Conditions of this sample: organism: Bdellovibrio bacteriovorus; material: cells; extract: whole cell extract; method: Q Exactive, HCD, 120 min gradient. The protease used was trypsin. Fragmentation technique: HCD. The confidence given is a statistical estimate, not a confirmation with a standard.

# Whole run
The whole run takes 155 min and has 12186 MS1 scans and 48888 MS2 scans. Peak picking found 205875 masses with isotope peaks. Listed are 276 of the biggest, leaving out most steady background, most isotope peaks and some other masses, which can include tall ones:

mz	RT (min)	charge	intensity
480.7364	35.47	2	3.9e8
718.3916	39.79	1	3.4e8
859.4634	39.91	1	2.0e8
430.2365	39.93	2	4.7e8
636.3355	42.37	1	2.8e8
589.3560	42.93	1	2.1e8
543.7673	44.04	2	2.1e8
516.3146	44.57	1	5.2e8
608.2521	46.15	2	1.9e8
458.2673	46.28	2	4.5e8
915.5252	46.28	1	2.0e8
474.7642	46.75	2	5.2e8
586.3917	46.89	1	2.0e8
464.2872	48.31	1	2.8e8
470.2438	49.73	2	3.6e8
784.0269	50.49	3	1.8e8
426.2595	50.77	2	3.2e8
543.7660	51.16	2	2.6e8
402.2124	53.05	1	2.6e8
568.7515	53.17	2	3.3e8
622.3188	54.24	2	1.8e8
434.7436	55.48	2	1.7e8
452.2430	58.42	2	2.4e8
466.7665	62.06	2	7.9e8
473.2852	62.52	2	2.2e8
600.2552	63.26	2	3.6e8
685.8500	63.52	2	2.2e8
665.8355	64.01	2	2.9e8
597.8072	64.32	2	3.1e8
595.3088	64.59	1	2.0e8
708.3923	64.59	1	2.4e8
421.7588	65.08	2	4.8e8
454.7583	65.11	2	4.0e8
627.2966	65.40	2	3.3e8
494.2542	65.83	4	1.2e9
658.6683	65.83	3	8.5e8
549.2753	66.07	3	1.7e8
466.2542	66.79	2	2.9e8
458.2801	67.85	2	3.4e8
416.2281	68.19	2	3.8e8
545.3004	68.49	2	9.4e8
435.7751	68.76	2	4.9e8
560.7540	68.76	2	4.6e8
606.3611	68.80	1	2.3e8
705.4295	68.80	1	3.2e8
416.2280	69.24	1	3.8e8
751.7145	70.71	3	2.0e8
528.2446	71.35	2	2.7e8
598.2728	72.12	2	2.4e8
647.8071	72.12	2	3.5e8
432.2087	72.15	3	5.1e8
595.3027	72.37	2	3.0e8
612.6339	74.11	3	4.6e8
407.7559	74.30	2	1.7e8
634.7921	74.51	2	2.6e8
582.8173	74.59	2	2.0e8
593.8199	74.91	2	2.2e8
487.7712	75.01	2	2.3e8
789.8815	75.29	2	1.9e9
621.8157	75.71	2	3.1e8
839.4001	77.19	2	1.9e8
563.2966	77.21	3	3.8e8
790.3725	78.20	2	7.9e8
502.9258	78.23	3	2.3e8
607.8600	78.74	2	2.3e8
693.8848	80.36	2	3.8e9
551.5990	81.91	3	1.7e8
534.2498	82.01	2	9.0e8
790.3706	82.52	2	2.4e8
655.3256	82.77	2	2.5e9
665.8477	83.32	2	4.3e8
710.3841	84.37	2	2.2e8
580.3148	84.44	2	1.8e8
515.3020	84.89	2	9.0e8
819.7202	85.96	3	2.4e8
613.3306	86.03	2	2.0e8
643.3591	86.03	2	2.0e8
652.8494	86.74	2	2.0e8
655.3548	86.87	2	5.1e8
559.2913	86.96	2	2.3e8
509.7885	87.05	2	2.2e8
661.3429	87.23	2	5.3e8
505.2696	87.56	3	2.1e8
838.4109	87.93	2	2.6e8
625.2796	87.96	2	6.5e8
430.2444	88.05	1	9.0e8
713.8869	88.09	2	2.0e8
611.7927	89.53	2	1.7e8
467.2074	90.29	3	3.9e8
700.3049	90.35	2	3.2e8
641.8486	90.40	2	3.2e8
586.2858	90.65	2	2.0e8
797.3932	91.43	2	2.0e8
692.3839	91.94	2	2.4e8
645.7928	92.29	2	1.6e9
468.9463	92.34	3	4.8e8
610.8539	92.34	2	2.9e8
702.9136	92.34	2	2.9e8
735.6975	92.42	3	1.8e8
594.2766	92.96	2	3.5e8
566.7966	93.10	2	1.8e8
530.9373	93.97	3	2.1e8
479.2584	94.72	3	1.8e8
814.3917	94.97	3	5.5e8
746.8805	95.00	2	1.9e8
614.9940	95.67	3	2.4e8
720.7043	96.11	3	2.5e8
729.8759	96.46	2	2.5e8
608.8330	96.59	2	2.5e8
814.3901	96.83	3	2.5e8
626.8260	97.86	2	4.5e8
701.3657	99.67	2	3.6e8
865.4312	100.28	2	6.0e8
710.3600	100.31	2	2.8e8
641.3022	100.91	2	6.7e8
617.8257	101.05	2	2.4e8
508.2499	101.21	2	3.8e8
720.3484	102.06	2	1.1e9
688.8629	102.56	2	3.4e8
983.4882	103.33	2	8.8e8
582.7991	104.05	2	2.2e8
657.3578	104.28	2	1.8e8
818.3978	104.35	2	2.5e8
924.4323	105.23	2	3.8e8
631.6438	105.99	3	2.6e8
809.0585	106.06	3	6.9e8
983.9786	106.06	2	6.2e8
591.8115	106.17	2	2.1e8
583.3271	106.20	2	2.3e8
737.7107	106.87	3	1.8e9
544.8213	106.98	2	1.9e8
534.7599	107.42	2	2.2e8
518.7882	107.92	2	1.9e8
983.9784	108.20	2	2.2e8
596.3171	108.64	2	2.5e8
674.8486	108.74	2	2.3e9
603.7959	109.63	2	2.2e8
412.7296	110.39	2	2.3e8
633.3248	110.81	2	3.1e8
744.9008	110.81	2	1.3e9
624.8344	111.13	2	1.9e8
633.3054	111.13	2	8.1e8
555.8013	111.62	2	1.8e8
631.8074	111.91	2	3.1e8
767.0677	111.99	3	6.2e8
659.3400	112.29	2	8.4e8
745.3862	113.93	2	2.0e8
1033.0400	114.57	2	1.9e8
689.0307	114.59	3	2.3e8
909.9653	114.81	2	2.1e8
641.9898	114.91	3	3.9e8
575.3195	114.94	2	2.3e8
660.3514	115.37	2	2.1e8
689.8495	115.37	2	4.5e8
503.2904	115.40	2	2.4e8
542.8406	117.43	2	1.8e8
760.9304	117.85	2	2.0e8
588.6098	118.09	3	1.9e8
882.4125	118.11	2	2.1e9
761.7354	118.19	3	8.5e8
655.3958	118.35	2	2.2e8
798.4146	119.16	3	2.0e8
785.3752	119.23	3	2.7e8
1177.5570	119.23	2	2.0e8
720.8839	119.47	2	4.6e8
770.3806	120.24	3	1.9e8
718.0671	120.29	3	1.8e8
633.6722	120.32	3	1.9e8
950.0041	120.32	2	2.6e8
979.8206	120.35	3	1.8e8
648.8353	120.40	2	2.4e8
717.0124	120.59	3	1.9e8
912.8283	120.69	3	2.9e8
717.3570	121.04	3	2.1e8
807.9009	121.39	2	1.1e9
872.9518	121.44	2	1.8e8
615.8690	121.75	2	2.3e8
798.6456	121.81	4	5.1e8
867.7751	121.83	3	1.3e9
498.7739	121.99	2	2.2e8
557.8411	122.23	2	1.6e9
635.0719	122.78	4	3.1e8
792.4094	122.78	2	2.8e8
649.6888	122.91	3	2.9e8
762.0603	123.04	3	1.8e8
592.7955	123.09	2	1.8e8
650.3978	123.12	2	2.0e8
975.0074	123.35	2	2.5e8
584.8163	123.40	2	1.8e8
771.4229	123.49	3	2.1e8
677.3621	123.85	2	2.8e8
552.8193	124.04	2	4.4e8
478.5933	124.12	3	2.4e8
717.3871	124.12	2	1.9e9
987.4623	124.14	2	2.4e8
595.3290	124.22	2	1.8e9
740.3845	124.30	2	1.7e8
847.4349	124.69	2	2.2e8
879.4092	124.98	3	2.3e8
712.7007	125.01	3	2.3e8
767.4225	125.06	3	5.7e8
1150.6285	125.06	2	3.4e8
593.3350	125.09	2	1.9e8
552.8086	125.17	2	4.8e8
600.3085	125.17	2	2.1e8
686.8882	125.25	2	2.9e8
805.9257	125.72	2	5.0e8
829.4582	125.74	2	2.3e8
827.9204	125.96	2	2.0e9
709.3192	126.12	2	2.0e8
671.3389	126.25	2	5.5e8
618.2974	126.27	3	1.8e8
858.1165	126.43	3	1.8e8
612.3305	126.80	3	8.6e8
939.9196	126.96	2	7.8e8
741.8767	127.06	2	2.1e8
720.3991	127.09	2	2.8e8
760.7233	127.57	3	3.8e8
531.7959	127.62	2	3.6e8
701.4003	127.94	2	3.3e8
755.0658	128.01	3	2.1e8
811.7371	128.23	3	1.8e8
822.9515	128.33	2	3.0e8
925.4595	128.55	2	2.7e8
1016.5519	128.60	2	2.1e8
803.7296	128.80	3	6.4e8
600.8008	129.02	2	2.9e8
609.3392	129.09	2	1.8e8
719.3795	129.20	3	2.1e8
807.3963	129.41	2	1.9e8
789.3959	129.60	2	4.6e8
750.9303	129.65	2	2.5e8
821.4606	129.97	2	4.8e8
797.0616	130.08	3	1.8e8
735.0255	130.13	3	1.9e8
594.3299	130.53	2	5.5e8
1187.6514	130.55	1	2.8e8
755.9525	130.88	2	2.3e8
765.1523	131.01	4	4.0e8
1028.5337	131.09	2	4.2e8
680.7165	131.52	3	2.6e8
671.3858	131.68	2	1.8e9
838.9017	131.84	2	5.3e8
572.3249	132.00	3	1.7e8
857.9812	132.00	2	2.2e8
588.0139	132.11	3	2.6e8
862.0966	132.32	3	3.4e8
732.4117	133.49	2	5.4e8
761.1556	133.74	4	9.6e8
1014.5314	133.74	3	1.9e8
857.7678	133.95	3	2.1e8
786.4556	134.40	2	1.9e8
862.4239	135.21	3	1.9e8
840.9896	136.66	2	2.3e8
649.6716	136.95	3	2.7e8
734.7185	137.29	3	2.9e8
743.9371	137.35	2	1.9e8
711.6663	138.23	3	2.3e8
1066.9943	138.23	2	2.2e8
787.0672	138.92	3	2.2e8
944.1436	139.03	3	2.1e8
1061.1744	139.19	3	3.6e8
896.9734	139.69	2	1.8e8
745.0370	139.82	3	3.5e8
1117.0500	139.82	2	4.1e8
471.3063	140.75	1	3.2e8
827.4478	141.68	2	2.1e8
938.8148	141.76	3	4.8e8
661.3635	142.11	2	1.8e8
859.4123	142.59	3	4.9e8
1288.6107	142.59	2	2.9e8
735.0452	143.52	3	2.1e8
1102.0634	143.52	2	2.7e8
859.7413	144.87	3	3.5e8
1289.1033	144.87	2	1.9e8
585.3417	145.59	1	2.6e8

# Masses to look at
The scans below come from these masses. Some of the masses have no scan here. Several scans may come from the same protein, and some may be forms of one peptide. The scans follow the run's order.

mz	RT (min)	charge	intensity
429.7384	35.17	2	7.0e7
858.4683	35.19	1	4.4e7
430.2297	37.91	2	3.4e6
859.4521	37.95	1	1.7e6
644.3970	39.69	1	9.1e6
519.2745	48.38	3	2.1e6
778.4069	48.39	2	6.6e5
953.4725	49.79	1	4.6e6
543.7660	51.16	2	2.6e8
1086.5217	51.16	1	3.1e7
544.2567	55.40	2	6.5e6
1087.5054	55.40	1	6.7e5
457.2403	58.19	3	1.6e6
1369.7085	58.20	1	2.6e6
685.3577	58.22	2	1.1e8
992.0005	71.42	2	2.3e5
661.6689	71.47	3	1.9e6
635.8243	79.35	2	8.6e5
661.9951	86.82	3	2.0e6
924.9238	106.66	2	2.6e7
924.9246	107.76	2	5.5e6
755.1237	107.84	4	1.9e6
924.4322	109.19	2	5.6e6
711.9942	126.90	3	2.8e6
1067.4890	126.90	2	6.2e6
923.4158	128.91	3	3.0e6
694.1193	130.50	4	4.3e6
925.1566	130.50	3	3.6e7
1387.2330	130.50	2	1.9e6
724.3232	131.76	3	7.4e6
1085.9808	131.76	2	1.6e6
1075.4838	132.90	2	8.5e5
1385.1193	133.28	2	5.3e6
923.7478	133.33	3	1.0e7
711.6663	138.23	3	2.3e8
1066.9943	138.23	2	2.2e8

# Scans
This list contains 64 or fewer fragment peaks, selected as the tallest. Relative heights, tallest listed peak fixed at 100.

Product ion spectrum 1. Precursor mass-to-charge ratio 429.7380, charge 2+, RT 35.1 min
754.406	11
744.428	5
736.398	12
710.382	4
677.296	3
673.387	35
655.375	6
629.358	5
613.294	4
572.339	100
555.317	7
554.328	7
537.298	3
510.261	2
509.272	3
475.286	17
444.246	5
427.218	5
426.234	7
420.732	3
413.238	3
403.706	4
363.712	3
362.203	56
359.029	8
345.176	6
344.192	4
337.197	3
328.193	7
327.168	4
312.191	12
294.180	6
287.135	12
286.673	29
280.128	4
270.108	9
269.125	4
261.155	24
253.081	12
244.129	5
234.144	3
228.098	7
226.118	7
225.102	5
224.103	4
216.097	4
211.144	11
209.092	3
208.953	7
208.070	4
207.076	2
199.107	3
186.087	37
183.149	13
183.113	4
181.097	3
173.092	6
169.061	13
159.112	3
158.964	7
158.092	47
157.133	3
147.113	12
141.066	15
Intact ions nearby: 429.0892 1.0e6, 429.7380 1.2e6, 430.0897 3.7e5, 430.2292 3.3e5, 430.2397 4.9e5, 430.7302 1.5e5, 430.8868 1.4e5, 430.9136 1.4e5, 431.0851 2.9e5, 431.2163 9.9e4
Best candidate: NATPITNK [almost certain, 99%]
Protein: Outer membrane porin F (ompF, P02931, Escherichia coli)
Marked peaks: {"147.113": "y1", "158.092": "a2", "169.061": "b2-NH3", "173.092": "AT internal", "181.097": "TP-H2O internal", "183.149": "PI-CO internal", "186.087": "b2", "199.107": "TP internal", "211.144": "PI internal", "216.097": "TN internal", "244.129": "y2-NH3", "261.155": "y2", "269.125": "b3-H2O", "270.108": "b3-NH3", "286.673": "y5++", "287.135": "b3", "294.180": "TPI-H2O internal", "312.191": "TPI internal", "328.193": "y6-H2O++", "337.197": "y6++", "344.192": "y3-H2O", "345.176": "y3-NH3", "362.203": "y3", "363.712": "y7-H2O++", "413.238": "TPIT internal", "420.732": "precursor-H2O++", "426.234": "PITN internal", "475.286": "y4", "554.328": "y5-H2O", "555.317": "y5-NH3", "572.339": "y5", "655.375": "y6-H2O", "673.387": "y6", "744.428": "y7"}

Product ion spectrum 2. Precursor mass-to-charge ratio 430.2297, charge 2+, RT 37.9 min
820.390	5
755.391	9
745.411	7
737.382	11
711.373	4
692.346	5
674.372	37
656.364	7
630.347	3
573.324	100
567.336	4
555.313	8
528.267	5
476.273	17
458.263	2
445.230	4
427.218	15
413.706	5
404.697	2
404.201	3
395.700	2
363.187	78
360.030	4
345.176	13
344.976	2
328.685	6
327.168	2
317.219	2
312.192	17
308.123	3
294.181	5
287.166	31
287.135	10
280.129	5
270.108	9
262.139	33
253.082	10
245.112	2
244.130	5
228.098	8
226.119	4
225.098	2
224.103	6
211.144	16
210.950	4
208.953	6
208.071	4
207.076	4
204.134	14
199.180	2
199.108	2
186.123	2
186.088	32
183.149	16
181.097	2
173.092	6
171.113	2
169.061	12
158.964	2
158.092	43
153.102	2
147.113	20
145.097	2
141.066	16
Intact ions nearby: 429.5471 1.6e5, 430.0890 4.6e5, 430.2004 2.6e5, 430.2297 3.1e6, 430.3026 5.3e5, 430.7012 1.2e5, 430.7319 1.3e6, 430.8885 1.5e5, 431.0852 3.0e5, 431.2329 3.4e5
Against scan 1, this peptide measures about 0.98 Da heavier. Shared peaks include that scan's b2, b3 and y1. Shifted by that mass, divided by the ion's charge: scan 1's y2 to 262.139, y3 to 363.187, y4 to 476.273, y5 to 573.324, y5++ to 287.166.
Best candidate: NATPITN[+0.9840]K [almost certain, 99%]
Protein: Outer membrane porin F (ompF, P02931, Escherichia coli)
Marked peaks: {"145.097": "AT-CO internal", "147.113": "y1", "158.092": "a2", "169.061": "b2-NH3", "171.113": "TP-CO internal", "173.092": "AT internal", "181.097": "TP-H2O internal", "183.149": "PI-CO internal", "186.088": "b2", "199.108": "TP internal", "211.144": "PI internal", "244.130": "y2-H2O", "245.112": "y2-NH3", "262.139": "y2", "270.108": "b3-NH3", "287.135": "b3", "287.166": "y5++", "294.181": "TPI-H2O internal", "312.192": "TPI internal", "328.685": "y6-H2O++", "345.176": "y3-H2O", "363.187": "y3", "427.218": "PITN[+0.9840] internal", "458.263": "y4-H2O", "476.273": "y4", "555.313": "y5-H2O", "573.324": "y5", "656.364": "y6-H2O", "674.372": "y6", "745.411": "y7"}

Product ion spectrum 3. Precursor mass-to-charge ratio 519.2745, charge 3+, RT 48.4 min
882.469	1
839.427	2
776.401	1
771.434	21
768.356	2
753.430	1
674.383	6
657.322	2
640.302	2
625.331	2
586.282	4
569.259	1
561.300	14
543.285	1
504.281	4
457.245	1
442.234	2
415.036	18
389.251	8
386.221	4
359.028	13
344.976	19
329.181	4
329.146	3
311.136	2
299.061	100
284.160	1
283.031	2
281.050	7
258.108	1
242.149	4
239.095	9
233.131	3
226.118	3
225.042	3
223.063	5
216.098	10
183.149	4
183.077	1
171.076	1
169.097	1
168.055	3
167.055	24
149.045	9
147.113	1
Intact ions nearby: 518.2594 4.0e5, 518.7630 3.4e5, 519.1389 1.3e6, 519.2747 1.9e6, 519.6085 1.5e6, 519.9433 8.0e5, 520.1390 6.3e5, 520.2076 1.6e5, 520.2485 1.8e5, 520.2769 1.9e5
Best candidate: TNLQEAQPLGNGK[+58.0055]K [more likely than not, 70%]; alternatively something else [less likely, 30%]
Protein: Outer membrane porin F (ompF, P02931, Escherichia coli), if the peptide is right
Marked peaks: {"147.113": "y1", "216.098": "b2", "311.136": "QEA-H2O internal", "329.146": "QEA internal", "329.181": "b3", "386.221": "y7++", "457.245": "b4", "504.281": "y4", "561.300": "y5", "569.259": "b5-NH3", "586.282": "b5", "625.331": "PLGNGK[+58.0055] internal", "657.322": "b6", "674.383": "y6", "768.356": "b7-NH3", "771.434": "y7", "882.469": "y8-NH3"}

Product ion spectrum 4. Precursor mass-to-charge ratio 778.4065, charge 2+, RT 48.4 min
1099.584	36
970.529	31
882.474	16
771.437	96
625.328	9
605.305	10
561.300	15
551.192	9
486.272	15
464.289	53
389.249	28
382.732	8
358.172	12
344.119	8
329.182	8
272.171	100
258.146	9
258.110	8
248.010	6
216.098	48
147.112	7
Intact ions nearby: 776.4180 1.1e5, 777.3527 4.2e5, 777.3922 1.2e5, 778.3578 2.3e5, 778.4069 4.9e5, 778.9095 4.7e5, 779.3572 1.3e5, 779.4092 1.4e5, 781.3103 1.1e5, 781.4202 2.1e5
Best candidate: TNLQEAQPLGNGK[+58.0055]K [more likely than not, 70%]; alternatively something else [less likely, 30%]
Protein: Outer membrane porin F (ompF, P02931, Escherichia coli), if the peptide is right
Marked peaks: {"147.112": "y1", "216.098": "b2", "258.110": "QE internal", "329.182": "b3", "358.172": "NGK[+58.0055] internal", "561.300": "y5", "625.328": "PLGNGK[+58.0055] internal", "771.437": "y7", "882.474": "y8-NH3", "970.529": "y9", "1099.584": "y10"}

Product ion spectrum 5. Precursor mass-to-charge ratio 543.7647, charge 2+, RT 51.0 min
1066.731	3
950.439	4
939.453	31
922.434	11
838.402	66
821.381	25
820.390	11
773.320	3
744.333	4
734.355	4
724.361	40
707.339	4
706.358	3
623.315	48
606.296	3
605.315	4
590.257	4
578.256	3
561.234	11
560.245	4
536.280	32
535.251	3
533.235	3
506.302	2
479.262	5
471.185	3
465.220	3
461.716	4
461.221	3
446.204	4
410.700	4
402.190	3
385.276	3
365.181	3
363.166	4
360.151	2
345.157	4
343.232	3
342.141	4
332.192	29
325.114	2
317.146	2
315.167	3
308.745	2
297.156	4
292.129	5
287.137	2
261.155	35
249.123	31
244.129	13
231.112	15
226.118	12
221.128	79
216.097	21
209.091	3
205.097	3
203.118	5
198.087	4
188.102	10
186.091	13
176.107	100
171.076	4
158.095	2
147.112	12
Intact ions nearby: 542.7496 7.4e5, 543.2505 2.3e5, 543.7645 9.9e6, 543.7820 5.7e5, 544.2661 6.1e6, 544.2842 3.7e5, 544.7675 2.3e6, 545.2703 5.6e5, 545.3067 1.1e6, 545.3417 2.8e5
Best candidate: FTNTSGFANK [almost certain, 99%]
Protein: Outer membrane porin F (ompF, P02931, Escherichia coli)
Marked peaks: {"147.112": "y1", "188.102": "TN-CO internal", "198.087": "TN-H2O internal", "205.097": "GF internal", "216.097": "TN internal", "221.128": "a2", "231.112": "b2-H2O", "244.129": "y2-NH3", "249.123": "b2", "261.155": "y2", "292.129": "SGF internal", "315.167": "y3-NH3", "317.146": "TNT internal", "332.192": "y3", "345.157": "b3-H2O", "360.151": "NTSG internal", "363.166": "b3", "410.700": "y8-H2O++", "446.204": "b4-H2O", "461.221": "y9-H2O++", "461.716": "y9-NH3++", "479.262": "y4", "533.235": "b5-H2O", "535.251": "precursor-NH3++", "536.280": "y5", "590.257": "b6-H2O", "623.315": "y6", "706.358": "y7-H2O", "707.339": "y7-NH3", "724.361": "y7", "820.390": "y8-H2O", "821.381": "y8-NH3", "838.402": "y8", "922.434": "y9-NH3", "939.453": "y9"}

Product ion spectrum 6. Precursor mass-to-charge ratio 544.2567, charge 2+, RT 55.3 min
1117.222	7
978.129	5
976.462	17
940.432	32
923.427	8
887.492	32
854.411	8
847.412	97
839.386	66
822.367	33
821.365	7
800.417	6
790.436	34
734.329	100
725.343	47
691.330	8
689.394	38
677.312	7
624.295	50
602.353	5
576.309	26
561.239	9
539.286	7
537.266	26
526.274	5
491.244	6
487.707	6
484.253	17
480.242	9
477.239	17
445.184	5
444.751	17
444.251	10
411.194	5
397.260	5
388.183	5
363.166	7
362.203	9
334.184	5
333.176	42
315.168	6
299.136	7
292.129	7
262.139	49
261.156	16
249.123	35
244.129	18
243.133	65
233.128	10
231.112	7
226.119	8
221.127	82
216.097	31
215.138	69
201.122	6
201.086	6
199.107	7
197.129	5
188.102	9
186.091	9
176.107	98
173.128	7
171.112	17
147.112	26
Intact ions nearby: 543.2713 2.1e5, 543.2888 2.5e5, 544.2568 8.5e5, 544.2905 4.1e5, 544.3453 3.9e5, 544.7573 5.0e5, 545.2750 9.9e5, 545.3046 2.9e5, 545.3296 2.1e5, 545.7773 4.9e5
Against scan 5, the neutral mass is about 0.98 Da heavier. Shared peaks include that scan's b2, b3 and y1. Shifted by that mass: scan 5's y2 to 262.139, y3 to 333.176, y4 to 480.242, y5 to 537.266, y6 to 624.295.
Best candidate: FTNTSGFAN[+0.9840]K [highly likely, 95%]
Protein: Outer membrane porin F (ompF, P02931, Escherichia coli)
Marked peaks: {"147.112": "y1", "221.127": "a2", "231.112": "b2-H2O", "244.129": "y2-H2O", "249.123": "b2", "262.139": "y2", "292.129": "SGF internal", "315.168": "y3-H2O", "333.176": "y3", "363.166": "b3", "411.194": "y8-H2O++", "480.242": "y4", "537.266": "y5", "624.295": "y6", "725.343": "y7", "822.367": "y8-NH3", "839.386": "y8", "940.432": "y9"}

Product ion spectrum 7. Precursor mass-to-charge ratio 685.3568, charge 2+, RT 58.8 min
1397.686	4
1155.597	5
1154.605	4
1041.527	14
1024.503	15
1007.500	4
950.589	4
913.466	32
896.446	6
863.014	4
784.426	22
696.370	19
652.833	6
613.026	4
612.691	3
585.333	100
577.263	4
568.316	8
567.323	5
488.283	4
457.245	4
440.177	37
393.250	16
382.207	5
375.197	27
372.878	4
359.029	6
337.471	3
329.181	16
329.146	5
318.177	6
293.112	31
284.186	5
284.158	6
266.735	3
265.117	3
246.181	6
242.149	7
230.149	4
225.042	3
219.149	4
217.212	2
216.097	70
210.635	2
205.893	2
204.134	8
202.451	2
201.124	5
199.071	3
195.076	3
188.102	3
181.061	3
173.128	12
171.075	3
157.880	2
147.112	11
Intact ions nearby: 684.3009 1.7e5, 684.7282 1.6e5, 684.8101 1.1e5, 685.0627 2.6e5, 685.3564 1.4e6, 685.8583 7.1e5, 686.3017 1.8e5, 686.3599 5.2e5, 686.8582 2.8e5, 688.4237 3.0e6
Best candidate: TNLQEAQPLGNGK [almost certain, 99%]
Protein: Outer membrane porin F (ompF, P02931, Escherichia coli)
Marked peaks: {"147.112": "y1", "188.102": "a2", "199.071": "b2-NH3", "204.134": "y2", "216.097": "b2", "242.149": "LQ internal", "318.177": "y3", "329.146": "QEA internal", "329.181": "b3", "375.197": "y4", "382.207": "PLGN internal", "457.245": "b4", "488.283": "y5", "568.316": "y6-NH3", "585.333": "y6", "696.370": "y7-NH3", "784.426": "y8", "896.446": "y9-NH3", "913.466": "y9", "1024.503": "y10-NH3", "1041.527": "y10", "1154.605": "y11"}

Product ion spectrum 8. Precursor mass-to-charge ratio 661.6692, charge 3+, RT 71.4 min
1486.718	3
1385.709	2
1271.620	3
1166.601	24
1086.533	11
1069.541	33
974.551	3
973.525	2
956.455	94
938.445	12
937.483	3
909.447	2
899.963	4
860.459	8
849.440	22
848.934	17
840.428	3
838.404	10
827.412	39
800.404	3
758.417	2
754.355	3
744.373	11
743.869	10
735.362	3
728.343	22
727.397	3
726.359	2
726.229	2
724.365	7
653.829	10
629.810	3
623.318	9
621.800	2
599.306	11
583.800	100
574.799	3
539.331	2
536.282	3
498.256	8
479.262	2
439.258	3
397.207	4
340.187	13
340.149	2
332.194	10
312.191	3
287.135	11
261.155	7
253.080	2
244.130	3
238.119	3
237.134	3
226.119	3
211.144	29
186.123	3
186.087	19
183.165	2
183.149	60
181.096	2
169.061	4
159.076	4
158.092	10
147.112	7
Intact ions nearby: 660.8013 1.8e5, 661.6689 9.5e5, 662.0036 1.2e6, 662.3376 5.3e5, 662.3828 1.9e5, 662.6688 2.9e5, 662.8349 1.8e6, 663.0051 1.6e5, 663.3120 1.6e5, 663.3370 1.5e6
Compared with scan 5, the neutral mass is about 896.47 Da heavier. Shared peaks include scan 5's y1, y2, y3, y4, y5, y6, y7 and y8.
Best candidate: NATPITNK[+57.0215]FTNTSGFANK [highly likely, 90%]
Protein: Outer membrane porin F (ompF, P02931, Escherichia coli)
Marked peaks: {"147.112": "y1", "158.092": "a2", "169.061": "b2-NH3", "186.087": "b2", "244.130": "y2-NH3", "261.155": "y2", "287.135": "b3", "312.191": "TPI internal", "332.194": "y3", "479.262": "y4", "536.282": "y5", "621.800": "b11-NH3++", "623.318": "y6", "724.365": "y7", "735.362": "y13-NH3++", "743.869": "y13++", "744.373": "y13++ isotope", "758.417": "PITNK[+57.0215]F internal", "800.404": "y14++", "838.404": "y8", "840.428": "y15-NH3++", "848.934": "y15++", "849.440": "y15++ isotope", "1086.533": "y10", "1271.620": "y11", "1486.718": "y13"}

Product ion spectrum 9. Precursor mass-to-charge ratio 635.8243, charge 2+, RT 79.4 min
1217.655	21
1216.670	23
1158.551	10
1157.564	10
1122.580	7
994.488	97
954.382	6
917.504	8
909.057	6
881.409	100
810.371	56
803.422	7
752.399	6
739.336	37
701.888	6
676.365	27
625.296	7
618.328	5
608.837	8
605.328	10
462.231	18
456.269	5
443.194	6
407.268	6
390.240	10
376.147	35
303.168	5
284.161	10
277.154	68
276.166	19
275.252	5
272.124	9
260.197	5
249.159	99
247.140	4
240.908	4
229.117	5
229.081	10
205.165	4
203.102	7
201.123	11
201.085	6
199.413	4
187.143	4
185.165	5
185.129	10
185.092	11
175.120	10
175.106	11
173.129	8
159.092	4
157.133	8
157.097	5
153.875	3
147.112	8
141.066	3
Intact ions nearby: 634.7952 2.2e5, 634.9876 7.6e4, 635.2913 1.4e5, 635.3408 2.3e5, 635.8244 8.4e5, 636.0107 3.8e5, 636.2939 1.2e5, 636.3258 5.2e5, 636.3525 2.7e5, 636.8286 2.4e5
Best candidate: IYLAANYGETR [almost certain, 99%]
Protein: Outer membrane porin F (ompF, P02931, Escherichia coli)
Marked peaks: {"157.133": "LA-CO internal", "175.120": "y1", "185.129": "LA internal", "249.159": "a2", "276.166": "y2", "277.154": "b2", "390.240": "b3", "462.231": "y4", "625.296": "y5", "739.336": "y6", "810.371": "y7", "881.409": "y8", "994.488": "y9", "1157.564": "y10"}

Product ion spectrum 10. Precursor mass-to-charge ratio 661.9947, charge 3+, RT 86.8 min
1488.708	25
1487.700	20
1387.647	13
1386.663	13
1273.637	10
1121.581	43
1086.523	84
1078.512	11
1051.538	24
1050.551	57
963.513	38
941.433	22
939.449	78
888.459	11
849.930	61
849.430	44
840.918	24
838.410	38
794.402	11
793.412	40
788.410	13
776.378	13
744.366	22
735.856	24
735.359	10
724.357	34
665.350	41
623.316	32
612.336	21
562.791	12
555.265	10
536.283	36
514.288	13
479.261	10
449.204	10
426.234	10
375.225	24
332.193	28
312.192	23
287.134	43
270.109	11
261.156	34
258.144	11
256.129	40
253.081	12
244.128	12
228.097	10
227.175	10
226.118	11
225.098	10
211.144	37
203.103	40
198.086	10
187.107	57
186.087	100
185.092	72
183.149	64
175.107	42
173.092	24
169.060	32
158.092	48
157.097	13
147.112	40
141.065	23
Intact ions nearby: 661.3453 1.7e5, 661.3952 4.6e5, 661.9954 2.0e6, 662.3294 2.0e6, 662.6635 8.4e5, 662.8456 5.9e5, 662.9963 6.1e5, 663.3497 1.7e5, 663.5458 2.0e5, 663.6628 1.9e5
Compared with scan 8, this peptide measures about 0.98 Da heavier. The peaks in common include scan 8's y2, y3, y4, y5, y6, y7, y8 and y10. Shifted by that mass, divided by the ion's charge: scan 8's y13 to 1487.700, y13++ to 744.366, y15++ to 849.430.
Best candidate: NATPITNK[+58.0055]FTNTSGFANK [more likely than not, 75%]; alternatively something else [less likely, 25%]
Protein: Outer membrane porin F (ompF, P02931, Escherichia coli), if the peptide is right
Marked peaks: {"147.112": "y1", "158.092": "a2", "169.060": "b2-NH3", "173.092": "AT internal", "183.149": "PI-CO internal", "186.087": "b2", "211.144": "PI internal", "244.128": "y2-NH3", "261.156": "y2", "270.109": "b3-NH3", "287.134": "b3", "312.192": "TPI internal", "332.193": "y3", "426.234": "PITN internal", "479.261": "y4", "536.283": "y5", "612.336": "PITNK[+58.0055] internal", "623.316": "y6", "724.357": "y7", "735.359": "y13-H2O++", "735.856": "y13-NH3++", "744.366": "y13++", "838.410": "y8", "840.918": "y15-NH3++", "849.430": "y15++", "849.930": "y15++ isotope", "939.449": "y9", "1086.523": "y10", "1386.663": "y12", "1487.700": "y13", "1488.708": "b14-NH3"}

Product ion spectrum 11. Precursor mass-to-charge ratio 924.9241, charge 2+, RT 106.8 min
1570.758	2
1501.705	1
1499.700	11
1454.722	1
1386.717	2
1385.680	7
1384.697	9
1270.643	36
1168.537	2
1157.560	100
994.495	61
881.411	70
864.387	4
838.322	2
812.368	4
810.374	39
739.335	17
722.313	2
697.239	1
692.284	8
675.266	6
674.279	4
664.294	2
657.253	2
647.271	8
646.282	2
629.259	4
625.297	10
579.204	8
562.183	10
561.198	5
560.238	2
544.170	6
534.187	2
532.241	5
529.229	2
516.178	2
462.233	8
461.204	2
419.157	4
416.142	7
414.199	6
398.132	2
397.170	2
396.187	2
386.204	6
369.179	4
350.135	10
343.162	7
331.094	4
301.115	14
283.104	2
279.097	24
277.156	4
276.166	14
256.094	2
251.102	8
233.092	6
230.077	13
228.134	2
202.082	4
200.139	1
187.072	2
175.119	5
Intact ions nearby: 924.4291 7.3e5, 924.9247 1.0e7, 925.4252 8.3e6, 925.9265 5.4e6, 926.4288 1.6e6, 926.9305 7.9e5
Compared with scan 9, this peptide measures about 578.20 Da heavier. Shared peaks include scan 9's y2, y4, y5, y6, y7, y8, y9 and y10.
Best candidate: YDANN[+0.9840]IYLAANYGETR [about even, 55%]; alternatively YDAN[+0.9840]NIYLAANYGETR [about even, 45%]
These differ only in where the modification sits.
Protein: Outer membrane porin F (ompF, P02931, Escherichia coli)
Marked peaks (first sequence): {"175.119": "y1", "187.072": "DA internal", "202.082": "NN[+0.9840]-CO internal", "230.077": "NN[+0.9840] internal", "251.102": "a2", "276.166": "y2", "277.156": "IY internal", "279.097": "b2", "301.115": "DAN internal", "343.162": "NN[+0.9840]I internal", "350.135": "b3", "414.199": "ANN[+0.9840]I internal", "416.142": "DANN[+0.9840] internal", "462.233": "y4", "561.198": "b5-H2O", "562.183": "b5-NH3", "579.204": "b5", "625.297": "y5", "664.294": "a6", "674.279": "b6-H2O", "675.266": "b6-NH3", "692.284": "b6", "722.313": "y6-NH3", "739.335": "y6", "810.374": "y7", "838.322": "b7-NH3", "864.387": "y8-NH3", "881.411": "y8", "994.495": "y9", "1157.560": "y10", "1270.643": "y11", "1385.680": "y12", "1499.700": "y13", "1570.758": "y14"}

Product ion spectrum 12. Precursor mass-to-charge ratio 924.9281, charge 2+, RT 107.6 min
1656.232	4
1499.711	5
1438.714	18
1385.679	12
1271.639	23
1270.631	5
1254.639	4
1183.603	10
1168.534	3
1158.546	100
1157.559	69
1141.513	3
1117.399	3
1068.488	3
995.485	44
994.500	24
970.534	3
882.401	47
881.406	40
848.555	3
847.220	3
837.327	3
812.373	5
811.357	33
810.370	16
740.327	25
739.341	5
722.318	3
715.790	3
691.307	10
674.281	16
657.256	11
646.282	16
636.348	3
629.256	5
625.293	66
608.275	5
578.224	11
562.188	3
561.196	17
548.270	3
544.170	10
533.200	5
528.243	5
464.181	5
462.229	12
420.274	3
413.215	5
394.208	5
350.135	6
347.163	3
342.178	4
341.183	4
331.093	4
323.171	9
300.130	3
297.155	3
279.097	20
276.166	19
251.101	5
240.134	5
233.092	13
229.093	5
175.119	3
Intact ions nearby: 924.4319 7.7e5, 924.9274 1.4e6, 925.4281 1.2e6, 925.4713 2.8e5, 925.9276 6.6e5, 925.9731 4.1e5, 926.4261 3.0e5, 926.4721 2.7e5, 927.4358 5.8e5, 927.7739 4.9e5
Relative to scan 9, this peptide measures about 578.21 Da heavier. Recurring here: scan 9's y1, y2, y4 and y5.
Best candidate: YDANNIYLAAN[+0.9840]YGETR [highly likely, 95%]
Protein: Outer membrane porin F (ompF, P02931, Escherichia coli)
Marked peaks: {"175.119": "y1", "229.093": "NN internal", "251.101": "a2", "276.166": "y2", "279.097": "b2", "300.130": "ANN internal", "342.178": "NNI internal", "350.135": "b3", "413.215": "ANNI internal", "462.229": "y4", "464.181": "b4", "561.196": "b5-NH3", "578.224": "b5", "608.275": "y5-NH3", "625.293": "y5", "674.281": "b6-NH3", "691.307": "b6", "722.318": "y6-H2O", "740.327": "y6", "811.357": "y7", "837.327": "b7-NH3", "882.401": "y8", "995.485": "y9", "1141.513": "y10-NH3", "1158.546": "y10", "1271.639": "y11", "1385.679": "y12", "1499.711": "y13"}

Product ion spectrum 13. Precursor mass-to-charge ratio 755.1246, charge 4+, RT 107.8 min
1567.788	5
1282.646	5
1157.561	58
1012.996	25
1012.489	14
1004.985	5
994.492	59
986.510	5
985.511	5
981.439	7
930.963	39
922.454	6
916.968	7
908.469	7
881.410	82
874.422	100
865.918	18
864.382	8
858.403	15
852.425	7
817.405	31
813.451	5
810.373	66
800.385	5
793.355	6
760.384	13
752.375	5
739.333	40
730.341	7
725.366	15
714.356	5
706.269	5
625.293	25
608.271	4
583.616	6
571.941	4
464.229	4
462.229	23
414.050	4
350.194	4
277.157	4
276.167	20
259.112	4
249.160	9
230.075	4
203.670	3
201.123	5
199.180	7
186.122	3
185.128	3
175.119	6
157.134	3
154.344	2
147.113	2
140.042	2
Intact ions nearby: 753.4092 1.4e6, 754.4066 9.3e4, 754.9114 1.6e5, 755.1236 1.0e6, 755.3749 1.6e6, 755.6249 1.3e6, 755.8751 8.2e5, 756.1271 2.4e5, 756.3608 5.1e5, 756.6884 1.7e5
Compared with scan 9, the neutral mass is about 1746.84 Da heavier. Recurring here: scan 9's y2, y4, y5, y6, y7, y8, y9 and y10.
Best candidate: KAEQWATGLK[+57.0215]YDANNIYLAANYGETR [more likely than not, 70%]; alternatively something else [less likely, 30%]
Protein: Outer membrane porin F (ompF, P02931, Escherichia coli), if the peptide is right
Marked peaks: {"157.134": "LA-CO internal", "175.119": "y1", "185.128": "LA internal", "249.160": "IY-CO internal", "276.167": "y2", "277.157": "IY internal", "462.229": "y4", "608.271": "y5-NH3", "625.293": "y5", "714.356": "b6", "739.333": "y6", "760.384": "b13++", "793.355": "y7-NH3", "810.373": "y7", "817.405": "b14++", "864.382": "y8-NH3", "865.918": "b15-NH3++", "874.422": "b15++", "881.410": "y8", "922.454": "b16-NH3++", "930.963": "b16++", "985.511": "b9", "986.510": "b9 isotope", "994.492": "y9", "1012.489": "b17++", "1012.996": "b17++ isotope", "1157.561": "y10"}

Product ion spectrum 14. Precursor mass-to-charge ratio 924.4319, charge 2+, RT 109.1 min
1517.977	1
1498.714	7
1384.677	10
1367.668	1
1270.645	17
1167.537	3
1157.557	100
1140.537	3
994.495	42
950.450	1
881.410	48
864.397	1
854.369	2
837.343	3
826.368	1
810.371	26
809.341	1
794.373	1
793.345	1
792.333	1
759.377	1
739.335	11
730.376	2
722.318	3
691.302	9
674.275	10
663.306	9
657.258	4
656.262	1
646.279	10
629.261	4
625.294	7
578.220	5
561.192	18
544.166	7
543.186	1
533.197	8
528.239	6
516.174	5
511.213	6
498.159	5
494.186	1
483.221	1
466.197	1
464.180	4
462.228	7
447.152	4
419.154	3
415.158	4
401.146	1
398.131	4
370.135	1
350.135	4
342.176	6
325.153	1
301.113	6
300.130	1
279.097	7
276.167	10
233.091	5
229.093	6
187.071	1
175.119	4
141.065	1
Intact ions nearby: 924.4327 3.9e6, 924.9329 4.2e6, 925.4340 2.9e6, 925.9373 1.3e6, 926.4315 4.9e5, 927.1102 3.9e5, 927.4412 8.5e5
Against scan 12, this peptide measures about 0.99 Da lighter. Shared peaks include that scan's b3, b4, b5, b6, y1, y2, y4 and y5. Moved by the same mass: scan 12's y6 to 739.335, y7 to 810.371, y8 to 881.410, y9 to 994.495, y10 to 1157.557.
Best candidate: YDANNIYLAANYGETR [almost certain, 99%]
Protein: Outer membrane porin F (ompF, P02931, Escherichia coli)
Marked peaks: {"175.119": "y1", "187.071": "DA internal", "229.093": "NN internal", "276.167": "y2", "279.097": "b2", "300.130": "ANN internal", "301.113": "DAN internal", "342.176": "NNI internal", "350.135": "b3", "415.158": "DANN internal", "447.152": "b4-NH3", "462.228": "y4", "464.180": "b4", "561.192": "b5-NH3", "578.220": "b5", "625.294": "y5", "663.306": "a6", "674.275": "b6-NH3", "691.302": "b6", "722.318": "y6-NH3", "739.335": "y6", "793.345": "y7-NH3", "810.371": "y7", "826.368": "a7", "837.343": "b7-NH3", "854.369": "b7", "881.410": "y8", "994.495": "y9", "1140.537": "y10-NH3", "1157.557": "y10", "1270.645": "y11", "1367.668": "y12-NH3", "1384.677": "y12", "1498.714": "y13"}

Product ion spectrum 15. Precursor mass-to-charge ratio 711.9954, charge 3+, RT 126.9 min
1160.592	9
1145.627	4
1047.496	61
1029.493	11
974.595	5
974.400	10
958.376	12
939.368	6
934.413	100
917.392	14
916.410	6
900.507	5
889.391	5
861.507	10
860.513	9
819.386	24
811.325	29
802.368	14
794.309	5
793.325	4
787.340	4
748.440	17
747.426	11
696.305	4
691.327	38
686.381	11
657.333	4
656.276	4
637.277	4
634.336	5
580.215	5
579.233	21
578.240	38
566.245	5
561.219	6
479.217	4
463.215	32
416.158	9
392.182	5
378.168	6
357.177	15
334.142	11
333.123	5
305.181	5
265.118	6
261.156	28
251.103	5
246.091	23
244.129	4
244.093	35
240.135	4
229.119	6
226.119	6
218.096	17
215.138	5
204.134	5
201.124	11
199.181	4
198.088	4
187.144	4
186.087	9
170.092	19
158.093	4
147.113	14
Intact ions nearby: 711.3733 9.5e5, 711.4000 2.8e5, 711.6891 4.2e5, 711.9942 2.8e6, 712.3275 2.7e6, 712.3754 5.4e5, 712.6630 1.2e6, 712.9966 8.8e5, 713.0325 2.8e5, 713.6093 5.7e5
Best candidate: NMSTYVDYIIN[+0.9840]QIDSDNK [almost certain, 99%]
Protein: Outer membrane porin F (ompF, P02931, Escherichia coli)
Marked peaks: {"147.113": "y1", "201.124": "IN[+0.9840]-CO internal", "218.096": "a2", "229.119": "IN[+0.9840] internal", "244.093": "N[+0.9840]Q internal", "244.129": "y2-NH3", "246.091": "b2", "261.156": "y2", "265.118": "TY internal", "333.123": "b3", "357.177": "IN[+0.9840]Q internal", "378.168": "YVD internal", "392.182": "DYI internal", "416.158": "b4-H2O", "463.215": "y4", "479.217": "TYVD internal", "561.219": "y5-NH3", "578.240": "y5", "691.327": "y6", "696.305": "b6", "793.325": "b7-H2O", "794.309": "b7-NH3", "811.325": "b7", "819.386": "y7", "916.410": "y8-H2O", "917.392": "y8-NH3", "934.413": "y8", "974.400": "b8", "1029.493": "y9-H2O", "1047.496": "y9"}

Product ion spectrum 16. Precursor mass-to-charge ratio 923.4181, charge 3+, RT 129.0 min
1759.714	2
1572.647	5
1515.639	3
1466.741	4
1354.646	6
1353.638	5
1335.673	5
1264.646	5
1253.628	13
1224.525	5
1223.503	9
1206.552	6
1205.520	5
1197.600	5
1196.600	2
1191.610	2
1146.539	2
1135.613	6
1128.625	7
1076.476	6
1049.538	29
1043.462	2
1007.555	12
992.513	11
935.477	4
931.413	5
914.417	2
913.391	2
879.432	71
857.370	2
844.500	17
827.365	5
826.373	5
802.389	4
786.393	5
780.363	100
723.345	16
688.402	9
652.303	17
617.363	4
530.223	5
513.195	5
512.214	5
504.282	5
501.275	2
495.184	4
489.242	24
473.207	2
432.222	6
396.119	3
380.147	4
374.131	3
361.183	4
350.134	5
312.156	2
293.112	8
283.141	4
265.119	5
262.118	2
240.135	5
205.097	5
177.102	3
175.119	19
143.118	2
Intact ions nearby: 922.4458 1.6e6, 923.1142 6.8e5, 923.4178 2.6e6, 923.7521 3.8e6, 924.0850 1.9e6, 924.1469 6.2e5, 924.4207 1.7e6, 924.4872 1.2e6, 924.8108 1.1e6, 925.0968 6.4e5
Best candidate: SNGDGVGGSISYEYEGFGIVGAYGAADR [almost certain, 99%]
Protein: Outer membrane porin F (ompF, P02931, Escherichia coli)
Marked peaks: {"175.119": "y1", "177.102": "GF-CO internal", "205.097": "GF internal", "262.118": "GFG internal", "265.119": "YE-CO internal", "293.112": "YE internal", "350.134": "YEG internal", "361.183": "y3", "374.131": "b4", "380.147": "SYE internal", "432.222": "y4", "489.242": "y5", "512.214": "b6-H2O", "513.195": "b6-NH3", "530.223": "b6", "652.303": "y6", "723.345": "y7", "780.363": "y8", "826.373": "b10-H2O", "879.432": "y9", "931.413": "b11", "992.513": "y10", "1049.538": "y11", "1196.600": "y12", "1253.628": "y13", "1572.647": "b16", "1759.714": "b18-NH3"}

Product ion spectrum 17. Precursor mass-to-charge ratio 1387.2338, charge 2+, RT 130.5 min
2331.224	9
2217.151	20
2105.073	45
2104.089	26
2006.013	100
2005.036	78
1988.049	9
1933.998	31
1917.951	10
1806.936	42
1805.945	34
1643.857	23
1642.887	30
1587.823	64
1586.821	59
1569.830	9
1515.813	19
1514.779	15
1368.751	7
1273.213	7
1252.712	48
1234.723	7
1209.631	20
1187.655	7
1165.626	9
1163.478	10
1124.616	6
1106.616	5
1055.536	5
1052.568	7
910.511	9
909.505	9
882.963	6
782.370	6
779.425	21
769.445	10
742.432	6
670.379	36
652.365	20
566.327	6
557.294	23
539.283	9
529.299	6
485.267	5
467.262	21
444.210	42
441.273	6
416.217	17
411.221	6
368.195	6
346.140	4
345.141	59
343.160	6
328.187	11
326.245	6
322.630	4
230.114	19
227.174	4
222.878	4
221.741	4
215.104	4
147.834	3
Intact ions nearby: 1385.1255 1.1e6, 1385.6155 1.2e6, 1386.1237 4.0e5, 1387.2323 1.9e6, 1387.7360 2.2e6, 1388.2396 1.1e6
Best candidate: TQDVLLVAQYQFDFGLRPSIAYTK [almost certain, 99%]
Protein: Outer membrane porin F (ompF, P02931, Escherichia coli)
Marked peaks: {"215.104": "DV internal", "227.174": "LL internal", "230.114": "b2", "326.245": "VLL internal", "328.187": "DVL internal", "343.160": "QDV internal", "345.141": "b3", "411.221": "y3", "416.217": "a4", "441.273": "DVLL internal", "444.210": "b4", "529.299": "a5", "539.283": "b5-H2O", "557.294": "b5", "652.365": "b6-H2O", "670.379": "b6", "769.445": "b7", "779.425": "y7", "1165.626": "y20++", "1252.712": "y11", "1514.779": "y13", "1642.887": "y14", "1805.945": "y15", "1806.936": "y15 isotope", "1933.998": "y16", "2005.036": "y17", "2104.089": "y18", "2217.151": "y19"}

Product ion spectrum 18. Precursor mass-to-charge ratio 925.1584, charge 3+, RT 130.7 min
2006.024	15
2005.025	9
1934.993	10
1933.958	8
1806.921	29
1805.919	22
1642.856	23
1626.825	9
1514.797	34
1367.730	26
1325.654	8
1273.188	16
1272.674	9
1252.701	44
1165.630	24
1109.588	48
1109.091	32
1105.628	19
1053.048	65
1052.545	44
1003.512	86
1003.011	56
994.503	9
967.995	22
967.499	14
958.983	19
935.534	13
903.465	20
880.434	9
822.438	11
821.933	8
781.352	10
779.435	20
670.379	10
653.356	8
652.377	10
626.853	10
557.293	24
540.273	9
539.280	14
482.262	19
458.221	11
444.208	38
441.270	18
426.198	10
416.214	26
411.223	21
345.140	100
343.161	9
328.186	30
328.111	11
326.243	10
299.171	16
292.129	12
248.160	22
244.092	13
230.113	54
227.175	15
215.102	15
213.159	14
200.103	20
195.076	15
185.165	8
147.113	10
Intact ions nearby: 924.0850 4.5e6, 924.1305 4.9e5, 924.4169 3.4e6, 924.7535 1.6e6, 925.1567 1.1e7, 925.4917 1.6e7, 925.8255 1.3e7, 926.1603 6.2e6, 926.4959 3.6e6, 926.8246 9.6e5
Same neutral mass as scan 17, in a different charge state and at about the same time. Shared peaks include scan 17's y3, y7, y11, y13, y14, y15, y17 and y20++.
Best candidate: TQDVLLVAQYQFDFGLRPSIAYTK [almost certain, 99%]
Protein: Outer membrane porin F (ompF, P02931, Escherichia coli)
Marked peaks: {"147.113": "y1", "185.165": "VL-CO internal", "200.103": "AQ internal", "213.159": "VL internal", "215.102": "DV internal", "227.175": "LL internal", "230.113": "b2", "244.092": "QD internal", "248.160": "y2", "292.129": "QY internal", "299.171": "VAQ internal", "326.243": "VLL internal", "328.111": "b3-NH3", "328.186": "DVL internal", "343.161": "QDV internal", "345.140": "b3", "411.223": "y3", "416.214": "a4", "426.198": "b4-H2O", "441.270": "DVLL internal", "444.208": "b4", "482.262": "y4", "539.280": "b5-H2O", "557.293": "b5", "626.853": "y11++", "653.356": "b6-NH3", "670.379": "b6", "779.435": "y7", "821.933": "y14++", "822.438": "y14++ isotope", "903.465": "y15++", "935.534": "y8", "958.983": "y16-NH3++", "967.499": "y16++", "967.995": "y16++ isotope", "994.503": "y17-NH3++", "1003.011": "y17++", "1003.512": "y17++ isotope", "1052.545": "y18++", "1053.048": "y18++ isotope", "1105.628": "y10", "1109.091": "y19++", "1109.588": "y19++ isotope", "1165.630": "y20++", "1252.701": "y11", "1272.674": "y22++", "1367.730": "y12", "1514.797": "y13", "1642.856": "y14", "1805.919": "y15", "1806.921": "y15 isotope", "2005.025": "y17", "2006.024": "y17 isotope"}

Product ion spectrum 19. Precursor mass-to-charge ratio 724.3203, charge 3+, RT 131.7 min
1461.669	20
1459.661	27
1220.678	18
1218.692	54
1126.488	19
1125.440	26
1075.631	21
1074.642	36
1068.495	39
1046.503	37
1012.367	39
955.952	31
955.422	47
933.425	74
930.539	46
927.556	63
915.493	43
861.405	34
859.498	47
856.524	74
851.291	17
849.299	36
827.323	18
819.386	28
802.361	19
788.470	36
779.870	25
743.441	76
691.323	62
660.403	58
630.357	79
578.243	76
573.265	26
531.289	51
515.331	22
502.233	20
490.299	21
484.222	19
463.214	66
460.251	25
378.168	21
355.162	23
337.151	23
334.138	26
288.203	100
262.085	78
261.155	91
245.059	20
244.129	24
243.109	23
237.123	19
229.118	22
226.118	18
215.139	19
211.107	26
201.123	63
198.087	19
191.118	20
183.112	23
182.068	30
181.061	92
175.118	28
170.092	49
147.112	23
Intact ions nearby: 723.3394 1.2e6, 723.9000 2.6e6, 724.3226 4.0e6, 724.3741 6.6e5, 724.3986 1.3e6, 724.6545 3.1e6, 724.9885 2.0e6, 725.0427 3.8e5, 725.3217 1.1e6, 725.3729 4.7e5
Against scan 15, this peptide measures about 36.97 Da heavier. Recurring here: that scan's y1, y2, y4, y5, y6 and y7.
Best candidate: NM[+15.9949]STYVDYIINQIDSDNK + a sodium ion in place of a proton (+21.982 Da) (site open) [highly likely, 90%]
Protein: Outer membrane porin F (ompF, P02931, Escherichia coli)
Marked peaks: {"147.112": "y1", "198.087": "b2-CH4SO", "244.129": "y2-NH3", "245.059": "b2-NH3", "261.155": "y2", "262.085": "b2", "463.214": "y4", "578.243": "y5", "691.323": "y6", "779.870": "y13++", "802.361": "y7-NH3", "819.386": "y7", "849.299": "b7", "861.405": "y14++", "933.425": "y8", "1012.367": "b8", "1046.503": "y9", "1125.440": "b9", "1459.661": "y12"}

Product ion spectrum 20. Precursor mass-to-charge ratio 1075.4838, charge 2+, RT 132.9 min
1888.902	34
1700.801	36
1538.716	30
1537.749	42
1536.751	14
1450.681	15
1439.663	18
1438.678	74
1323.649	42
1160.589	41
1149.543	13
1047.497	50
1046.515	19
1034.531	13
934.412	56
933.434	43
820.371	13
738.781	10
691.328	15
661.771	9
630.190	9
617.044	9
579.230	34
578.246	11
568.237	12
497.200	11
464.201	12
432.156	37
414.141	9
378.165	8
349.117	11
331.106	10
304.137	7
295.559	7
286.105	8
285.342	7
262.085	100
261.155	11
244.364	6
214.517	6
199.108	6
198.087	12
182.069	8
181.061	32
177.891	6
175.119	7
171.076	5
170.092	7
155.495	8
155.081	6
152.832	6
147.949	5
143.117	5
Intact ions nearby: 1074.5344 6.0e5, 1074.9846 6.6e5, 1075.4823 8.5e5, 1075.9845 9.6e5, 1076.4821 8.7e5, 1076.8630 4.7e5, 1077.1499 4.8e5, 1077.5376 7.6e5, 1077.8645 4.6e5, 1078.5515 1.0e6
Compared with scan 15, the neutral mass is about 15.99 Da heavier. Shared peaks include that scan's y2, y5, y6, y8 and y9. Shifted by that mass: that scan's b2 to 262.085, b3 to 349.117.
Best candidate: NM[+15.9949]STYVDYIINQ[+0.9840]IDSDNK [about even, 60%]; alternatively NM[+15.9949]STYVDYIINQIDSDN[+0.9840]K [less likely, 30%]; alternatively NM[+15.9949]STYVDYIIN[+0.9840]QIDSDNK [less likely, 5%]
These differ only in where the modification sits.
Protein: Outer membrane porin F (ompF, P02931, Escherichia coli)
Marked peaks (first sequence): {"198.087": "b2-CH4SO", "261.155": "y2", "262.085": "b2", "331.106": "b3-H2O", "349.117": "b3", "378.165": "YVD internal", "432.156": "b4-H2O", "578.246": "y5", "691.328": "y6", "820.371": "y7", "934.412": "y8", "1047.497": "y9", "1160.589": "y10", "1323.649": "y11", "1438.678": "y12", "1537.749": "y13", "1700.801": "y14", "1888.902": "y16"}

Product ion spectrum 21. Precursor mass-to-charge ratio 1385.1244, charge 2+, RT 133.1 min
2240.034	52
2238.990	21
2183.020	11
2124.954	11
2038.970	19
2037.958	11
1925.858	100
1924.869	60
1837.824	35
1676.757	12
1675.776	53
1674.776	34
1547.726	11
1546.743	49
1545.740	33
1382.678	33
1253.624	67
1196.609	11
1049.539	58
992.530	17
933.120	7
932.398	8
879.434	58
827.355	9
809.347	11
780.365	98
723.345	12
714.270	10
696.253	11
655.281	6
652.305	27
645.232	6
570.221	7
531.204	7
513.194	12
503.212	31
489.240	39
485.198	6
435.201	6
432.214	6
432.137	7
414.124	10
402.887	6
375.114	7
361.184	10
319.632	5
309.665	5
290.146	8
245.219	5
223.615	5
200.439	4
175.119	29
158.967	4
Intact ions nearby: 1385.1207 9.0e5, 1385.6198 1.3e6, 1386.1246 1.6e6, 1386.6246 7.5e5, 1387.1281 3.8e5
Against scan 16, this peptide measures about 1.00 Da heavier. Shared peaks include scan 16's y6, y7, y8, y9, y10, y11, y12 and y13. Shifted by that mass: scan 16's b11 to 932.398.
Best candidate: SN[+0.9840]GDGVGGSISYEYEGFGIVGAYGAADR [highly likely, 95%]
Protein: Outer membrane porin F (ompF, P02931, Escherichia coli)
Marked peaks: {"175.119": "y1", "290.146": "y2", "361.184": "y3", "375.114": "b4", "414.124": "b5-H2O", "432.137": "b5", "432.214": "y4", "489.240": "y5", "503.212": "a6", "513.194": "b6-H2O", "531.204": "b6", "570.221": "b7-H2O", "652.305": "y6", "714.270": "b9-H2O", "723.345": "y7", "780.365": "y8", "827.355": "b10-H2O", "879.434": "y9", "932.398": "b11", "992.530": "y10", "1049.539": "y11", "1196.609": "y12", "1253.624": "y13", "1382.678": "y14", "1545.740": "y15", "1546.743": "y15 isotope", "1674.776": "y16", "1675.776": "y16 isotope", "1837.824": "y17", "1924.869": "y18", "1925.858": "y18 isotope", "2037.958": "y19", "2038.970": "y19 isotope"}

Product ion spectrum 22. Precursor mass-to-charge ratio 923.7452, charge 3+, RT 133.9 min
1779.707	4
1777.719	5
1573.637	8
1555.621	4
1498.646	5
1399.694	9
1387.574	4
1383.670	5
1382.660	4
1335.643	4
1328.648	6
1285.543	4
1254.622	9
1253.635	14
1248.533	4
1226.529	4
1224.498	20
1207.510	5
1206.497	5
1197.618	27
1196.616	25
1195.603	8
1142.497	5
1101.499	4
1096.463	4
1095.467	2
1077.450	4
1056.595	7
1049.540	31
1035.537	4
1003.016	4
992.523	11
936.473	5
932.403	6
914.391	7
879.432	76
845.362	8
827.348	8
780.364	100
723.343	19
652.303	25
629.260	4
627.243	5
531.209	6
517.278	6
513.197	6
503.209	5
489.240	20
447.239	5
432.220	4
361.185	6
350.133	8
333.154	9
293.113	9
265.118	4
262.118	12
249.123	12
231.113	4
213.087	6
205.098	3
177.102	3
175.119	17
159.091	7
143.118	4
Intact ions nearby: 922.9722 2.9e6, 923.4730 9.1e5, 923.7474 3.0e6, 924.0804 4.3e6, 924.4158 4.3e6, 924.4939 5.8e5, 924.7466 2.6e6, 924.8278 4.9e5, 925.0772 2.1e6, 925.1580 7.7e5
The same neutral mass as scan 21, at another charge. The peaks in common include scan 21's y7, y8, y9, y10, y11, y12, y13 and y14.
Best candidate: SN[+0.9840]GDGVGGSISYEYEGFGIVGAYGAADR [highly likely, 90%]
Protein: Outer membrane porin F (ompF, P02931, Escherichia coli)
Marked peaks: {"175.119": "y1", "177.102": "GF-CO internal", "205.098": "GF internal", "262.118": "GFG internal", "265.118": "YE-CO internal", "293.113": "YE internal", "350.133": "YEG internal", "361.185": "y3", "432.220": "y4", "489.240": "y5", "503.209": "a6", "513.197": "b6-H2O", "531.209": "b6", "627.243": "b8-H2O", "652.303": "y6", "723.343": "y7", "780.364": "y8", "827.348": "b10-H2O", "845.362": "b10", "879.432": "y9", "914.391": "b11-H2O", "932.403": "b11", "992.523": "y10", "1049.540": "y11", "1077.450": "b12-H2O", "1095.467": "b12", "1196.616": "y12", "1197.618": "y12 isotope", "1206.497": "b13-H2O", "1207.510": "b13-H2O isotope", "1224.498": "b13", "1253.635": "y13", "1382.660": "y14", "1383.670": "y14 isotope", "1387.574": "b14", "1555.621": "b16-H2O", "1573.637": "b16", "1777.719": "b18"}

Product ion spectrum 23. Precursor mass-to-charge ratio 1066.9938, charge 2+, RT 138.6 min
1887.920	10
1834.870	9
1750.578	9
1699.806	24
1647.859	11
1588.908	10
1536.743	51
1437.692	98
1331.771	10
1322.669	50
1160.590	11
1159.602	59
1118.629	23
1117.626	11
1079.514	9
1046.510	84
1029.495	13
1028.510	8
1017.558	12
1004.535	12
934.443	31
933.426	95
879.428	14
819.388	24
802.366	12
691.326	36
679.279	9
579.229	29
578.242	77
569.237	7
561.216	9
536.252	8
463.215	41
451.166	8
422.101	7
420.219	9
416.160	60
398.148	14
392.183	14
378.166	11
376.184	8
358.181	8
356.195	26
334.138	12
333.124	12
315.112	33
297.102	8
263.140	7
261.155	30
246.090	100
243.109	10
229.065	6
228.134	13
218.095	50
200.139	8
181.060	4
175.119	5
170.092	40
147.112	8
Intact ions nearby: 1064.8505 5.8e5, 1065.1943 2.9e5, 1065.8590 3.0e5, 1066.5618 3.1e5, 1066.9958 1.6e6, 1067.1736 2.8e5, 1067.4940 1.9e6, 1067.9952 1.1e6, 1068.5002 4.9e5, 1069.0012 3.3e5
Compared with scan 15, this peptide measures about 0.99 Da lighter. The peaks in common include that scan's b2, b3, y1, y2, y4, y5, y6 and y7. Shifted by that mass: that scan's y8 to 933.426, y9 to 1046.510.
Best candidate: NMSTYVDYIINQIDSDNK [almost certain, 99%]
Protein: Outer membrane porin F (ompF, P02931, Escherichia coli)
Marked peaks: {"147.112": "y1", "200.139": "IN-CO internal", "218.095": "a2", "228.134": "IN internal", "229.065": "b2-NH3", "243.109": "NQ internal", "246.090": "b2", "261.155": "y2", "263.140": "YV internal", "315.112": "b3-H2O", "333.124": "b3", "356.195": "INQ internal", "376.184": "y3", "378.166": "YVD internal", "392.183": "DYI internal", "416.160": "b4-H2O", "463.215": "y4", "561.216": "y5-NH3", "578.242": "y5", "579.229": "b5-H2O", "679.279": "b6-NH3", "691.326": "y6", "802.366": "y7-NH3", "819.388": "y7", "933.426": "y8", "1028.510": "y9-H2O", "1029.495": "y9-NH3", "1046.510": "y9", "1159.602": "y10", "1322.669": "y11", "1437.692": "y12", "1536.743": "y13", "1699.806": "y14", "1887.920": "y16"}

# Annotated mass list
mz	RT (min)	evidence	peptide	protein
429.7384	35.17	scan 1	NATPITNK	ompF
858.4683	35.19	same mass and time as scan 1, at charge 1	NATPITNK	ompF
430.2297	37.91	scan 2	NATPITN[+0.9840]K	ompF
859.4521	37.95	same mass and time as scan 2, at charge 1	NATPITN[+0.9840]K	ompF
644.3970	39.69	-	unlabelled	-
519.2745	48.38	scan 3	TNLQEAQPLGNGK[+58.0055]K (uncertain)	ompF, if the peptide is right
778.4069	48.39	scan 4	TNLQEAQPLGNGK[+58.0055]K (uncertain)	ompF, if the peptide is right
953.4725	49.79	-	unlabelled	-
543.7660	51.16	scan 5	FTNTSGFANK	ompF
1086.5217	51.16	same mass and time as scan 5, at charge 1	FTNTSGFANK	ompF
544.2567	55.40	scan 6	FTNTSGFAN[+0.9840]K	ompF
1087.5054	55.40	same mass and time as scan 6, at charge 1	FTNTSGFAN[+0.9840]K	ompF
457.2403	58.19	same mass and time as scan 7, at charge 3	TNLQEAQPLGNGK	ompF
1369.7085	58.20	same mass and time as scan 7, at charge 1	TNLQEAQPLGNGK	ompF
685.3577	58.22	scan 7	TNLQEAQPLGNGK	ompF
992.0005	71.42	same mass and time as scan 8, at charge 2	NATPITNK[+57.0215]FTNTSGFANK	ompF
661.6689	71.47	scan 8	NATPITNK[+57.0215]FTNTSGFANK	ompF
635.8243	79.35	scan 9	IYLAANYGETR	ompF
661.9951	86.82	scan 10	NATPITNK[+58.0055]FTNTSGFANK (uncertain)	ompF, if the peptide is right
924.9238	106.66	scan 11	YDANN[+0.9840]IYLAANYGETR (site uncertain)	ompF
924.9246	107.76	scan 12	YDANNIYLAAN[+0.9840]YGETR	ompF
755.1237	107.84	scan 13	KAEQWATGLK[+57.0215]YDANNIYLAANYGETR (uncertain)	ompF, if the peptide is right
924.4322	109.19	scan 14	YDANNIYLAANYGETR	ompF
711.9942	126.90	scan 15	NMSTYVDYIIN[+0.9840]QIDSDNK	ompF
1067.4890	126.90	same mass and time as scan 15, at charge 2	NMSTYVDYIIN[+0.9840]QIDSDNK	ompF
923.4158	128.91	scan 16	SNGDGVGGSISYEYEGFGIVGAYGAADR	ompF
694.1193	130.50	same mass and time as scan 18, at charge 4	TQDVLLVAQYQFDFGLRPSIAYTK	ompF
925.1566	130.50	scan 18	TQDVLLVAQYQFDFGLRPSIAYTK	ompF
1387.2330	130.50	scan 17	TQDVLLVAQYQFDFGLRPSIAYTK	ompF
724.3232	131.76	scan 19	NM[+15.9949]STYVDYIINQIDSDNK and a sodium ion in place of a proton (+21.982 Da), position not fixed by the fragments	ompF
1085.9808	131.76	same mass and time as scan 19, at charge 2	NM[+15.9949]STYVDYIINQIDSDNK plus a sodium ion in place of a proton (+21.982 Da), site not determined	ompF
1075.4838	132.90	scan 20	NM[+15.9949]STYVDYIINQ[+0.9840]IDSDNK (site uncertain)	ompF
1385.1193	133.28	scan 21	SN[+0.9840]GDGVGGSISYEYEGFGIVGAYGAADR	ompF
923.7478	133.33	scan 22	SN[+0.9840]GDGVGGSISYEYEGFGIVGAYGAADR	ompF
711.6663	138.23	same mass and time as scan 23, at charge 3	NMSTYVDYIINQIDSDNK	ompF
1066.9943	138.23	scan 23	NMSTYVDYIINQIDSDNK	ompF

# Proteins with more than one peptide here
- Scans 1, 2, 5, 6, 7, 8, 9, 11, 12, 14, 15, 16, 17, 18, 19, 20, 21, 22 and 23: 9 peptides of Outer membrane porin F (ompF, P02931, Escherichia coli). These scans cover residues 191-231, 242-299 and 328-345 of its 362 residues. Scans 3, 4, 10 and 13 may belong here too.